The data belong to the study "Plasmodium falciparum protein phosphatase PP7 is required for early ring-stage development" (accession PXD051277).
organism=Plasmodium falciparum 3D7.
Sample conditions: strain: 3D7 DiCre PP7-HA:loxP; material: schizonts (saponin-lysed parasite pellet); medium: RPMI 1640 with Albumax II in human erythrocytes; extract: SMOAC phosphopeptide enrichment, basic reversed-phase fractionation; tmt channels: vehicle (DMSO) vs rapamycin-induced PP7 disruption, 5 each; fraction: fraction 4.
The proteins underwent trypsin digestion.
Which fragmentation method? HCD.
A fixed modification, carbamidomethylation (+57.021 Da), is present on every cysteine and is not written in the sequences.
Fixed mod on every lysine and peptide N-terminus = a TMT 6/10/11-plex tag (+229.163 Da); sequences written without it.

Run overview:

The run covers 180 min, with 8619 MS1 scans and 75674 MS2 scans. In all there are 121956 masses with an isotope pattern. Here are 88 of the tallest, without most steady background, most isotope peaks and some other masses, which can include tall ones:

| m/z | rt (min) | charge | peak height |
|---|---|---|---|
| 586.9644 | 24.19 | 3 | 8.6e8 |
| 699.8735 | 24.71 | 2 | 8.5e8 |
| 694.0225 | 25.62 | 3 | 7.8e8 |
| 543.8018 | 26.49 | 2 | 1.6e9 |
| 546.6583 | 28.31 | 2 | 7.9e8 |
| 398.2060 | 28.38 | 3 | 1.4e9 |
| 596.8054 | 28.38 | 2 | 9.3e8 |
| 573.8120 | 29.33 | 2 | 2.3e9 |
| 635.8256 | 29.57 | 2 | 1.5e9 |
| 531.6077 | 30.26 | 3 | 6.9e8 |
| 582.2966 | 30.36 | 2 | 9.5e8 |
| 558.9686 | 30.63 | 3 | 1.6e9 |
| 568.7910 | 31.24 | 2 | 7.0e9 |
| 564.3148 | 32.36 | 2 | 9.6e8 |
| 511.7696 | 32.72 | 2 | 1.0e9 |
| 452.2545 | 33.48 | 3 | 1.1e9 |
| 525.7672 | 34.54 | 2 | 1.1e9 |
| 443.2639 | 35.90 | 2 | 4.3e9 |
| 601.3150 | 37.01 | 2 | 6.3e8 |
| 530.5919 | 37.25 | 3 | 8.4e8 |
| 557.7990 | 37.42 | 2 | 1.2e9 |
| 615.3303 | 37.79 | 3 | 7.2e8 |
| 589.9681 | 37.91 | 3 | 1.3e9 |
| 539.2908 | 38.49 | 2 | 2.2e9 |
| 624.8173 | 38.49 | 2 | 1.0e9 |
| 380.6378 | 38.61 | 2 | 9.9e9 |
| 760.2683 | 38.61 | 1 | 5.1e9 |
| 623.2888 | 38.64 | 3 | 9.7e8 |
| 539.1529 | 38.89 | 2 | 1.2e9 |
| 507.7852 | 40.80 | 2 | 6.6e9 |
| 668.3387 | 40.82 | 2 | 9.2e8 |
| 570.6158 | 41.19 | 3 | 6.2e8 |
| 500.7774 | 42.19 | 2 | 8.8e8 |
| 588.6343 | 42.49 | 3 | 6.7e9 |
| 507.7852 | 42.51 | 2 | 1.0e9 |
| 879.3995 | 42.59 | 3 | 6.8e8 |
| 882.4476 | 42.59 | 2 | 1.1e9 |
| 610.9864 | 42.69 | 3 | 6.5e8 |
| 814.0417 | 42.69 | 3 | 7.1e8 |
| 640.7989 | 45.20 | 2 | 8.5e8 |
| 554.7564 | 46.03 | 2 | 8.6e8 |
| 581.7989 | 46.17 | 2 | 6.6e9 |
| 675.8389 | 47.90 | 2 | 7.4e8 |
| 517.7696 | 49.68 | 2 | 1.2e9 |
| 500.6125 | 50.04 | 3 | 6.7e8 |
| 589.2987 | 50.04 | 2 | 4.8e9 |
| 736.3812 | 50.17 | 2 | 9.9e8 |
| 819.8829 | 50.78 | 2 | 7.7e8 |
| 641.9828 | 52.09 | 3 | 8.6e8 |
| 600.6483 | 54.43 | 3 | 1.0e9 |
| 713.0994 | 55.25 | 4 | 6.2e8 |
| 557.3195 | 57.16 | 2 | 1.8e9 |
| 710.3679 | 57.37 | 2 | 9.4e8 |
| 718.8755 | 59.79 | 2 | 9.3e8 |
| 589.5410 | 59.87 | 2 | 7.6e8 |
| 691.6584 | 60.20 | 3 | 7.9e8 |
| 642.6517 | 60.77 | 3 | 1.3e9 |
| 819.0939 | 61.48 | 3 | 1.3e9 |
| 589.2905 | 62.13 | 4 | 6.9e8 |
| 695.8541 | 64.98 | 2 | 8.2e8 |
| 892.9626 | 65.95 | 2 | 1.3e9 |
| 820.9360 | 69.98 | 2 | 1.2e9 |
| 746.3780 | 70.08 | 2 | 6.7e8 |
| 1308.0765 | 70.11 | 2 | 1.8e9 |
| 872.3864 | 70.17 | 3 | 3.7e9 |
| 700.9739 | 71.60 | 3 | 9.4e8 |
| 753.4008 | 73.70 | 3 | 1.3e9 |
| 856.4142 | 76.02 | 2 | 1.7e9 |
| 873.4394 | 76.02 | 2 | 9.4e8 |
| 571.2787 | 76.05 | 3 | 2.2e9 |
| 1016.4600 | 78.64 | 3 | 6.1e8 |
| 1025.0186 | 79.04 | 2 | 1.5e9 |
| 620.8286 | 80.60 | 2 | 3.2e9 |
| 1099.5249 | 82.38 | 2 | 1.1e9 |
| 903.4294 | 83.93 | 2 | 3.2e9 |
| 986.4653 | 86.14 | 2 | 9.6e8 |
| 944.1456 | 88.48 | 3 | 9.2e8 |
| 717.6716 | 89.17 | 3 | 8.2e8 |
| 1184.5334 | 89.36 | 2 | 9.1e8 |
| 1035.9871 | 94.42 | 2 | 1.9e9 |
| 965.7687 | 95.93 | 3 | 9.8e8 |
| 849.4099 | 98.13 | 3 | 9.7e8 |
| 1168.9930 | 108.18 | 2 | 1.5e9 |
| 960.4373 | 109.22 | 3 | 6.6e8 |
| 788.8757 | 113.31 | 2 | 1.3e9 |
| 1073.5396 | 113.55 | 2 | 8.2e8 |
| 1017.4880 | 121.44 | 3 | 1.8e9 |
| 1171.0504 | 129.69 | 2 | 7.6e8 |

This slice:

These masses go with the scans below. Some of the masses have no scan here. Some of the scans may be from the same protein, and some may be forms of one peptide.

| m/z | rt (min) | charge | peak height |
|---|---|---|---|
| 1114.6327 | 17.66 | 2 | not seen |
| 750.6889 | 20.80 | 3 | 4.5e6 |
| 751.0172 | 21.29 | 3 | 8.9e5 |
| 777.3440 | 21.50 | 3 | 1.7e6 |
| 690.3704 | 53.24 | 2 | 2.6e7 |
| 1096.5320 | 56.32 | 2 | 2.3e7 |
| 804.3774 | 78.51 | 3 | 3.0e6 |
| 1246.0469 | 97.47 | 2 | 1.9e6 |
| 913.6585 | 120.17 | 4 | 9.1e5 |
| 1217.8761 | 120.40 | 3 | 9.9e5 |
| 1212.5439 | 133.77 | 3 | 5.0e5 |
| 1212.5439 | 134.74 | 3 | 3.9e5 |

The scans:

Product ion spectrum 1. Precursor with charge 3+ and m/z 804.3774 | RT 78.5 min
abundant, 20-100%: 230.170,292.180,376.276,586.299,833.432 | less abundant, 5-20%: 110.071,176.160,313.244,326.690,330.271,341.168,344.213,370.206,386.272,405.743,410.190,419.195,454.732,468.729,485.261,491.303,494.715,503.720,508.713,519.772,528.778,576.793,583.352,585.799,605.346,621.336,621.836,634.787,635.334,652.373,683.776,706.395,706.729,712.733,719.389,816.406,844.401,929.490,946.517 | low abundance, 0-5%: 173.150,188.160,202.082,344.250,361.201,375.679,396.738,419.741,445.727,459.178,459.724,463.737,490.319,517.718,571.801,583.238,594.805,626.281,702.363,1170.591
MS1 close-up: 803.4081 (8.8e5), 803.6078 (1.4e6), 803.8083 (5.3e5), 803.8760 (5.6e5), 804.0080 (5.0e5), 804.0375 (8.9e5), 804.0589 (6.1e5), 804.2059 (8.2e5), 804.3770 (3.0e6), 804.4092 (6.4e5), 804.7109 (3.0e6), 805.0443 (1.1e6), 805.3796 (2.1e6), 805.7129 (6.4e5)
Fragment assignments: 376.276 y1 +K | 491.303 y2 +D | 605.346 y3 +N | 719.389 y4 +N | 833.432 y5 +N | 946.517 y6 +I | 386.272 b1 +R | 341.168 b3^2+ +NT(+79.97) | 517.718 b6^2+ +S(+79.97)SV | 583.238 b7^2+ +M | 683.776 b9^2+ +SN | 702.363 y4-NH3 | 816.406 y5-NH3 | 929.490 y6-NH3 | 571.801 y8-NH3^2+ | 583.352 b3-H3PO4 | 292.180 b3-H3PO4^2+ | 375.679 b4-H3PO4^2+ | 419.195 b5-H3PO4^2+ | 459.178 b5-H2O^2+ | 468.729 b6-H3PO4^2+ | 508.713 b6-H2O^2+ | 634.787 b9-H3PO4^2+ | 202.082 SN internal | 230.170 whole tag
Likeliest peptide: RNT(+79.97)S(+79.97)SVMSNVINNNDK (prob. 90%); alternatively RNT(+79.97)SS(+79.97)VMSNVINNNDK (prob. 10%)
Too few site-determining ions to place the modification firmly.
From: SNF2 helicase, putative (PF3D7_0624600, C6KT82)

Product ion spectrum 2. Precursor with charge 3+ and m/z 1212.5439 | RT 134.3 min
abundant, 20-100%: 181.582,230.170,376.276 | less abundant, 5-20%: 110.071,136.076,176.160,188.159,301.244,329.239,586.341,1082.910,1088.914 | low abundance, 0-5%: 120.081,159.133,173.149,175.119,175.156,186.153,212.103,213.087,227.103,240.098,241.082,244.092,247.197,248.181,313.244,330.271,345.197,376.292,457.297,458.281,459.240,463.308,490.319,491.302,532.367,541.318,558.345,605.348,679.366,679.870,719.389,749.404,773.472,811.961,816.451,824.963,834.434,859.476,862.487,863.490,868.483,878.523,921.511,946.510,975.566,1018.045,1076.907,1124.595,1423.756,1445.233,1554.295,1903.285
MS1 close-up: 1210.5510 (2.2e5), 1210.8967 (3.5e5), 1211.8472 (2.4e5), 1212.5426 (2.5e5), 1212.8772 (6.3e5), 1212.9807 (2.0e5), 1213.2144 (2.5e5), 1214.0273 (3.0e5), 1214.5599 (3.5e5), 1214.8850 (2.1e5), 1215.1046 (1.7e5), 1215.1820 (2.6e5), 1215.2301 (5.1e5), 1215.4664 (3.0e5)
Fragment assignments: 376.276 y1 +K | 491.302 y2 +D | 605.348 y3 +N | 719.389 y4 +N | 946.510 y6 +IN | 329.239 b1 +V | 457.297 b2 +Q | 586.341 b3 +E | 749.404 b4 +Y | 862.487 b5 +I | 975.566 b6 +L | 301.244 a1 | 558.345 a3 | 136.076 imm. Y | 230.170 whole tag | 863.490 b5 isotope
Likeliest peptide: VQEYILY(+79.97)RRNTS(+79.97)S(+79.97)VMS(+79.97)NVINNNDK (prob. 25%); alternatively VQEYILYRRNT(+79.97)S(+79.97)S(+79.97)VMS(+79.97)NVINNNDK (prob. 20%); alternatively VQEYILY(+79.97)RRNT(+79.97)S(+79.97)S(+79.97)VMSNVINNNDK (prob. 15%); alternatively VQEYILY(+79.97)RRNT(+79.97)S(+79.97)SVMS(+79.97)NVINNNDK (prob. 15%)
Too few site-determining ions to place the modification firmly.
From: SNF2 helicase, putative (PF3D7_0624600, C6KT82), if the peptide is right

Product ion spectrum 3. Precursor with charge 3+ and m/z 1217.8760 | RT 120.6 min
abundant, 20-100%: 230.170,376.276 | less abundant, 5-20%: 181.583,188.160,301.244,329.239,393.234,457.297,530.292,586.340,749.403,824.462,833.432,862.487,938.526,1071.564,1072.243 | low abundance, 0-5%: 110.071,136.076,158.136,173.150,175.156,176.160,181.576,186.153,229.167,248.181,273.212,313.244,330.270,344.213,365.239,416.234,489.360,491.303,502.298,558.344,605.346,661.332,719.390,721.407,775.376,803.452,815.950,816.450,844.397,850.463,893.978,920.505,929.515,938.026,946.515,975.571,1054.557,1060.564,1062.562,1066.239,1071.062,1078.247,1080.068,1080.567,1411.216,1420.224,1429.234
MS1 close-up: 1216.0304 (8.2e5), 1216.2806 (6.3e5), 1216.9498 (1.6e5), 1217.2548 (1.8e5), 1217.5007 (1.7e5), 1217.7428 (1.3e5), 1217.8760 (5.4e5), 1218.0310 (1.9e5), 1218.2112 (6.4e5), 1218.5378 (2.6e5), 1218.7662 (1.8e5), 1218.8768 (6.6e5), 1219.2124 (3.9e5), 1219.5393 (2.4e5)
Against scan 1, the neutral mass is about 1240.50 Da heavier. Recurring here: that scan's y1, y2, y3, y4, y5 and y6.
Fragment assignments: 376.276 y1 +K | 491.303 y2 +D | 605.346 y3 +N | 719.390 y4 +N | 833.432 y5 +N | 946.515 y6 +I | 329.239 b1 +V | 457.297 b2 +Q | 586.340 b3 +E | 749.403 b4 +Y | 862.487 b5 +I | 975.571 b6 +L | 824.462 b11-H3PO4^2+ | 301.244 a1 | 558.344 a3 | 721.407 a4 | 136.076 imm. Y | 230.170 whole tag
Likeliest peptide: VQEYILYRRNT(+79.97)S(+79.97)S(+79.97)VM(+15.99)S(+79.97)NVINNNDK (prob. 80%); alternatively VQEYILY(+79.97)RRNTS(+79.97)S(+79.97)VM(+15.99)S(+79.97)NVINNNDK (prob. 5%)
Too few site-determining ions to place the modification firmly.
From: SNF2 helicase, putative (PF3D7_0624600, C6KT82)

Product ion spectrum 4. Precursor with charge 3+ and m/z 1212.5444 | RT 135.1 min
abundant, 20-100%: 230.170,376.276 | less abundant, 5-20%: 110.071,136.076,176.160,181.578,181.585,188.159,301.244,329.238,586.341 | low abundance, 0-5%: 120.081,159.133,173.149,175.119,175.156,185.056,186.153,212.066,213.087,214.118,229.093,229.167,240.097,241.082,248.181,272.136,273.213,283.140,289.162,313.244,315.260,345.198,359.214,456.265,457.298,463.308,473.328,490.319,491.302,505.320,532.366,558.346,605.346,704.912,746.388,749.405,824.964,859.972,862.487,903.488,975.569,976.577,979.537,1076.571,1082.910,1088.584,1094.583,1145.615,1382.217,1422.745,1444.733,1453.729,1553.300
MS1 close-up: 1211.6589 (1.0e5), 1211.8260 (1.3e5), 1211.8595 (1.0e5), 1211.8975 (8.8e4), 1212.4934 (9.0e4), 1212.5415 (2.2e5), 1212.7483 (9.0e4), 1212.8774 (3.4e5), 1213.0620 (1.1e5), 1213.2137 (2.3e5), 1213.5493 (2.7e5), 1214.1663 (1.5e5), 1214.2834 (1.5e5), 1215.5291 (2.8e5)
Fragment assignments: 376.276 y1 +K | 491.302 y2 +D | 605.346 y3 +N | 329.238 b1 +V | 457.298 b2 +Q | 586.341 b3 +E | 749.405 b4 +Y | 862.487 b5 +I | 975.569 b6 +L | 301.244 a1 | 558.346 a3 | 136.076 imm. Y | 230.170 whole tag | 976.577 b6 isotope
Likeliest peptide: VQEYILY(+79.97)RRNTS(+79.97)S(+79.97)VMS(+79.97)NVINNNDK (prob. 25%); alternatively VQEYILYRRNT(+79.97)S(+79.97)S(+79.97)VMS(+79.97)NVINNNDK (prob. 20%); alternatively VQEYILY(+79.97)RRNT(+79.97)S(+79.97)S(+79.97)VMSNVINNNDK (prob. 15%); alternatively VQEYILY(+79.97)RRNT(+79.97)S(+79.97)SVMS(+79.97)NVINNNDK (prob. 15%)
Too few site-determining ions to place the modification firmly.
From: SNF2 helicase, putative (PF3D7_0624600, C6KT82), if the peptide is right

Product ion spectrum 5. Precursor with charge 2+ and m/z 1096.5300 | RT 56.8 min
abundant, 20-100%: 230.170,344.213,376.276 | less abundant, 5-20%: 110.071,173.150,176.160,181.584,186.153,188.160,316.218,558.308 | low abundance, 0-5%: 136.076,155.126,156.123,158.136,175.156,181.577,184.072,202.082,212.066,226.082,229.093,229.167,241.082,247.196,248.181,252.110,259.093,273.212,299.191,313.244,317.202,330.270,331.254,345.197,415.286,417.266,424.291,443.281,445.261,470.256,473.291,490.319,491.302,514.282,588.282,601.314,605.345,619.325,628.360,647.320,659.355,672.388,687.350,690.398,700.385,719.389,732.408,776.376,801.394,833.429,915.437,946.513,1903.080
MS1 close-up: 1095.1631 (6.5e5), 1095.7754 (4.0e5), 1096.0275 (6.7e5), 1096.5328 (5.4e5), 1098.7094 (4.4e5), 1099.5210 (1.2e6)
Fragment assignments: 376.276 y1 +K | 491.302 y2 +D | 605.345 y3 +N | 719.389 y4 +N | 833.429 y5 +N | 946.513 y6 +I | 344.213 b1 +N | 445.261 b2 +T | 619.325 b4 +SS | 473.291 y2-H2O | 514.282 b3-H2O | 601.314 b4-H2O | 700.385 b5-H2O | 316.218 a1 | 417.266 a2 | 230.170 whole tag
Likeliest peptide: NTSSVM(+15.99)S(+79.97)NVINNNDK selected as M+1 (prob. 80%); alternatively NTS(+79.97)SVM(+15.99)SNVINNNDK selected as M+1 (prob. 10%); alternatively NTSS(+79.97)VM(+15.99)SNVINNNDK selected as M+1 (prob. 5%)
Too few site-determining ions to place the modification firmly.
From: SNF2 helicase, putative (PF3D7_0624600, C6KT82)

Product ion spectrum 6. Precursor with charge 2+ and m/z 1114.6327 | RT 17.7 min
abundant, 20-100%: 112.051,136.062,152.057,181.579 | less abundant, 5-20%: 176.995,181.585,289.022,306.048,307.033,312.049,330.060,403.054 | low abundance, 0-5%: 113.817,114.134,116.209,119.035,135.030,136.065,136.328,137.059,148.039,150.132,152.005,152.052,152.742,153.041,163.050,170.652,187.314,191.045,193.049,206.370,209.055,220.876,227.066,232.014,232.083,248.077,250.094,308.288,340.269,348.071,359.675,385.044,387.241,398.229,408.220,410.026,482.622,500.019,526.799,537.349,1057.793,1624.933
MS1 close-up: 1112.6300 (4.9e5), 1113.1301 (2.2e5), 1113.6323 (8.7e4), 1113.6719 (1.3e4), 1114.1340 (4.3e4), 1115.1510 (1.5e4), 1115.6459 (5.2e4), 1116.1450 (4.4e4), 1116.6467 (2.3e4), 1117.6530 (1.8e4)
Fragment assignments: no assignments
Likeliest peptide: no peptide assigned

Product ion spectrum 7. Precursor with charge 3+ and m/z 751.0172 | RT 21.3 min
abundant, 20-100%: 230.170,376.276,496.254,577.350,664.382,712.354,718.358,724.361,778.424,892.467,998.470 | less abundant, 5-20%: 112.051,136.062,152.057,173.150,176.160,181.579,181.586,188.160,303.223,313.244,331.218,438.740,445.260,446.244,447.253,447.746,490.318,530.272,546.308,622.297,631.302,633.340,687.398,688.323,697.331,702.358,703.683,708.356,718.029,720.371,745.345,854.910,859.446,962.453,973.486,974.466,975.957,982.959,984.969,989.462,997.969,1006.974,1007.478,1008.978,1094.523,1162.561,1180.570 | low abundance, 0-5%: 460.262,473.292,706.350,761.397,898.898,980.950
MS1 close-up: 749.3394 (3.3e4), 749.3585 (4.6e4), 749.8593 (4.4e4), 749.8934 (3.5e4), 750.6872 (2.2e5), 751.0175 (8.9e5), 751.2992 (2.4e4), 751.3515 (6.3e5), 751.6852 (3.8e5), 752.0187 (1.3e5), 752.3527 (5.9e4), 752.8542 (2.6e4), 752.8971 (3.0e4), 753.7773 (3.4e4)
Fragment assignments: 376.276 y1 +K | 490.318 y2 +N | 577.350 y3 +S | 664.382 y4 +S | 778.424 y5 +N | 892.467 y6 +N | 1094.523 y8 +SN(+0.98) | 331.218 b1 +T | 445.260 b2 +N | 546.308 b3 +T | 633.340 b4 +S | 720.371 b5 +S | 438.740 b6^2+ +R | 473.292 y2-NH3 | 761.397 y5-NH3 | 854.910 y14-H3PO4^2+ | 702.358 b5-H2O | 859.446 b6-NH3 | 973.486 b7-NH3 | 530.272 b8-H3PO4^2+ | 631.302 b10-H3PO4^2+ | 688.323 b11-H3PO4^2+ | 303.223 a1 | 718.358 prec-H3PO4^3+ | 745.345 prec-NH3^3+ | 230.170 whole tag
Likeliest peptide: TNTSSRNS(+79.97)SN(+0.98)NNSSNK (prob. 80%); alternatively TNTSSRN(+0.98)S(+79.97)SNNNSSNK (prob. 10%)
From: SNF2 helicase, putative (PF3D7_0624600, C6KT82)

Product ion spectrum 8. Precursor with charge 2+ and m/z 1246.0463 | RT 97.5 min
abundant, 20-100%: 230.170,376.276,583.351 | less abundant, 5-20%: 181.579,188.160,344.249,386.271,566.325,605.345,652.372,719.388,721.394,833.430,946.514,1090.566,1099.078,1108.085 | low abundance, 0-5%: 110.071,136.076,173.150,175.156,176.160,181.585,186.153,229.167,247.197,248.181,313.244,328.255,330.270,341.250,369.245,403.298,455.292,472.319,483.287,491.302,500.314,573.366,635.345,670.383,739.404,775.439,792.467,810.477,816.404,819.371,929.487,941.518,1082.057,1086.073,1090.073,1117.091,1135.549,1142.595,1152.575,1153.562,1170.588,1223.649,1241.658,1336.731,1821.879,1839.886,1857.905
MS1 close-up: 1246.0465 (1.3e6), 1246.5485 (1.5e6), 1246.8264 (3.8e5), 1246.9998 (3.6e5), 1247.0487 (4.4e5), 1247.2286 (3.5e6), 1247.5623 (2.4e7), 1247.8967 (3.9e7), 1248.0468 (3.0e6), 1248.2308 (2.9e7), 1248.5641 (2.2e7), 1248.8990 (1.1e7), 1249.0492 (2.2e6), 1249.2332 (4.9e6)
Against scan 1, the neutral mass is about 79.97 Da heavier. The peaks in common include that scan's b1, y1, y2, y3, y4, y5 and y6.
Fragment assignments: 376.276 y1 +K | 491.302 y2 +D | 605.345 y3 +N | 719.388 y4 +N | 833.430 y5 +N | 946.514 y6 +I | 386.271 b1 +R | 500.314 b2 +N | 816.404 y5-NH3 | 929.487 y6-NH3 | 1142.595 y8-NH3 | 483.287 b2-NH3 | 583.351 b3-H3PO4 | 670.383 b4-H3PO4 | 472.319 a2 | 230.170 whole tag
Likeliest peptide: RNT(+79.97)SS(+79.97)VMS(+79.97)NVINNNDK (prob. 55%); alternatively RNTS(+79.97)S(+79.97)VMS(+79.97)NVINNNDK (prob. 35%)
Too few site-determining ions to place the modification firmly.
From: SNF2 helicase, putative (PF3D7_0624600, C6KT82)

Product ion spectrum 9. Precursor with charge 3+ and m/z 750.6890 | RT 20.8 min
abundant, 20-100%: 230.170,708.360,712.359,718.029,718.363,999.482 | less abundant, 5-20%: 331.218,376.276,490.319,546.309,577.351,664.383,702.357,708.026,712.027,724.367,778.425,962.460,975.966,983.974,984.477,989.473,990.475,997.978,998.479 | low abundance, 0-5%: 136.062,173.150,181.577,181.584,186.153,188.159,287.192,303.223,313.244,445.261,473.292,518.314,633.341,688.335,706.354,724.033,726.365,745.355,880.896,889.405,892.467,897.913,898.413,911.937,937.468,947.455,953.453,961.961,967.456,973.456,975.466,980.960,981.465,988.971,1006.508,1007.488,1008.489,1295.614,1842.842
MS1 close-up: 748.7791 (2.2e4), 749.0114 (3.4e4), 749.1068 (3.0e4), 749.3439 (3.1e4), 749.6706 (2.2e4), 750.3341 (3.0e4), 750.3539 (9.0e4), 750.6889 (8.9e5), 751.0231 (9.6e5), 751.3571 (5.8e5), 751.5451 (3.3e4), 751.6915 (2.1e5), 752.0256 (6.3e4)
Fragment assignments: 376.276 y1 +K | 490.319 y2 +N | 577.351 y3 +S | 664.383 y4 +S | 778.425 y5 +N | 892.467 y6 +N | 1006.508 y7 +N | 331.218 b1 +T | 445.261 b2 +N | 546.309 b3 +T | 633.341 b4 +S | 473.292 y2-NH3 | 702.357 b5-H3PO4 | 303.223 a1 | 518.314 a3 | 718.029 prec-H3PO4^3+ | 230.170 whole tag
Likeliest peptide: TNTSS(+79.97)RNSSNNNSSNK (prob. 55%); alternatively TNTSSRNSS(+79.97)NNNSSNK (prob. 20%); alternatively TNTSSRNS(+79.97)SNNNSSNK (prob. 20%)
Too few site-determining ions to place the modification firmly.
From: SNF2 helicase, putative (PF3D7_0624600, C6KT82)

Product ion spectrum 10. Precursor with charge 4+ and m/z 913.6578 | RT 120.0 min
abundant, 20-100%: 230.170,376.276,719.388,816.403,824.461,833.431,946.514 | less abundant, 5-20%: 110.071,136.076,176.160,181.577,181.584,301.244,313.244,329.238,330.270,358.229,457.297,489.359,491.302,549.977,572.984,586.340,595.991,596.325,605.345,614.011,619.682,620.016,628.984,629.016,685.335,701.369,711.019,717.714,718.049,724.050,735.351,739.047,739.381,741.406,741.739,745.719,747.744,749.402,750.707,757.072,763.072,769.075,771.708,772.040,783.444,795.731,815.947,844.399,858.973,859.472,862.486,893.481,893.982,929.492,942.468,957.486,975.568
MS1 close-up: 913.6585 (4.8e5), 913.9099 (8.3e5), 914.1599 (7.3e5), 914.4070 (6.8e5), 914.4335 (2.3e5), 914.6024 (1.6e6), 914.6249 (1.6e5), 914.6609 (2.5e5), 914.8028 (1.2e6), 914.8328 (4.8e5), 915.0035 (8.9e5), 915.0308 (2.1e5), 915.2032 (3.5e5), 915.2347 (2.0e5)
Against scan 1, the neutral mass is about 1240.49 Da heavier. Recurring here: scan 1's y1, y2, y3, y4, y5 and y6.
Fragment assignments: 376.276 y1 +K | 491.302 y2 +D | 605.345 y3 +N | 719.388 y4 +N | 833.431 y5 +N | 946.514 y6 +I | 329.238 b1 +V | 457.297 b2 +Q | 586.340 b3 +E | 749.402 b4 +Y | 862.486 b5 +I | 975.568 b6 +L | 816.403 y5-NH3 | 929.492 y6-NH3 | 824.461 b11-H3PO4^2+ | 301.244 a1 | 136.076 imm. Y | 230.170 whole tag
Likeliest peptide: VQEYILYRRNT(+79.97)S(+79.97)S(+79.97)VM(+15.99)S(+79.97)NVINNNDK (prob. 65%); alternatively VQEYILY(+79.97)RRNTS(+79.97)S(+79.97)VM(+15.99)S(+79.97)NVINNNDK (prob. 5%)
Too few site-determining ions to place the modification firmly.
From: SNF2 helicase, putative (PF3D7_0624600, C6KT82), if the peptide is right

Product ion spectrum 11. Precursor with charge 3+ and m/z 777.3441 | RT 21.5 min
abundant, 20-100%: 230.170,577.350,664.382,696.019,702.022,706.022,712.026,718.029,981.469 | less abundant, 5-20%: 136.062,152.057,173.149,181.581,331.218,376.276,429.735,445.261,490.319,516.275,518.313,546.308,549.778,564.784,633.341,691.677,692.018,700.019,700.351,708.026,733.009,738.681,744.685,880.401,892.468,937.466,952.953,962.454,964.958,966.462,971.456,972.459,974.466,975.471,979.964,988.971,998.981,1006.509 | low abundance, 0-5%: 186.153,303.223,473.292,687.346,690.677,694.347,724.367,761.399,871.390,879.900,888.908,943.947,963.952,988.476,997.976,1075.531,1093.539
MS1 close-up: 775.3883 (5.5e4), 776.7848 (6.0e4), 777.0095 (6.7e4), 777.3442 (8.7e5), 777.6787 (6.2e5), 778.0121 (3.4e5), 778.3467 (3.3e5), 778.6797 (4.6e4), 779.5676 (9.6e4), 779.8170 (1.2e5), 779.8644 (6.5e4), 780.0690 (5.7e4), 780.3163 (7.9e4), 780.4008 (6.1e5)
Fragment assignments: 376.276 y1 +K | 490.319 y2 +N | 577.350 y3 +S | 664.382 y4 +S | 892.468 y6 +NN | 1006.509 y7 +N | 331.218 b1 +T | 445.261 b2 +N | 546.308 b3 +T | 633.341 b4 +S | 473.292 y2-NH3 | 761.399 y5-NH3 | 1075.531 y8-H3PO4 | 429.735 b6-H3PO4^2+ | 303.223 a1 | 518.313 a3 | 744.685 prec-H3PO4^3+ | 230.170 whole tag
Likeliest peptide: TNTSS(+79.97)RNSS(+79.97)NNNSSNK (prob. 65%); alternatively TNTSS(+79.97)RNS(+79.97)SNNNSSNK (prob. 20%); alternatively TNTS(+79.97)SRNSS(+79.97)NNNSSNK (prob. 5%)
Too few site-determining ions to place the modification firmly.
From: SNF2 helicase, putative (PF3D7_0624600, C6KT82)

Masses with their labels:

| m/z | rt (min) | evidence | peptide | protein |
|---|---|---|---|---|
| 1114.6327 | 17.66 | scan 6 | not assigned | - |
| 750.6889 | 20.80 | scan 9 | TNTSS(+79.97)RNSSNNNSSNK (site uncertain) | SNF2 helicase, putative (C6KT82) |
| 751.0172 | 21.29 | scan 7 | TNTSSRNS(+79.97)SN(+0.98)NNSSNK (uncertain) | SNF2 helicase, putative (C6KT82) |
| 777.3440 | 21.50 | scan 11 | TNTSS(+79.97)RNSS(+79.97)NNNSSNK (site uncertain) | SNF2 helicase, putative (C6KT82) |
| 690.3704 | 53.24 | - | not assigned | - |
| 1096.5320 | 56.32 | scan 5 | NTSSVM(+15.99)S(+79.97)NVINNNDK selected as M+1 (site uncertain) | SNF2 helicase, putative (C6KT82) |
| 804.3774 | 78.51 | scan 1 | RNT(+79.97)S(+79.97)SVMSNVINNNDK (site uncertain) | SNF2 helicase, putative (C6KT82) |
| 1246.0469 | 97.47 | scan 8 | RNT(+79.97)SS(+79.97)VMS(+79.97)NVINNNDK (site uncertain) | SNF2 helicase, putative (C6KT82) |
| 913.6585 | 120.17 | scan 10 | VQEYILYRRNT(+79.97)S(+79.97)S(+79.97)VM(+15.99)S(+79.97)NVINNNDK (uncertain) | SNF2 helicase, putative (C6KT82), if the peptide is right |
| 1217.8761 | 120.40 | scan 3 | VQEYILYRRNT(+79.97)S(+79.97)S(+79.97)VM(+15.99)S(+79.97)NVINNNDK (site uncertain) | SNF2 helicase, putative (C6KT82) |
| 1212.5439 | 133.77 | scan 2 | VQEYILY(+79.97)RRNTS(+79.97)S(+79.97)VMS(+79.97)NVINNNDK (only a guess) | SNF2 helicase, putative (C6KT82), if the peptide is right |
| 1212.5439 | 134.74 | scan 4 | VQEYILY(+79.97)RRNTS(+79.97)S(+79.97)VMS(+79.97)NVINNNDK (only a guess) | SNF2 helicase, putative (C6KT82), if the peptide is right |

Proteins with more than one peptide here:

- Scans 1, 3, 5, 7, 8, 9 and 11: 4 peptides of SNF2 helicase, putative (PF3D7_0624600, C6KT82). These scans cover residues 2586-2609 and 2648-2663 of its 2719 residues. Scans 2, 4 and 10 may belong here too.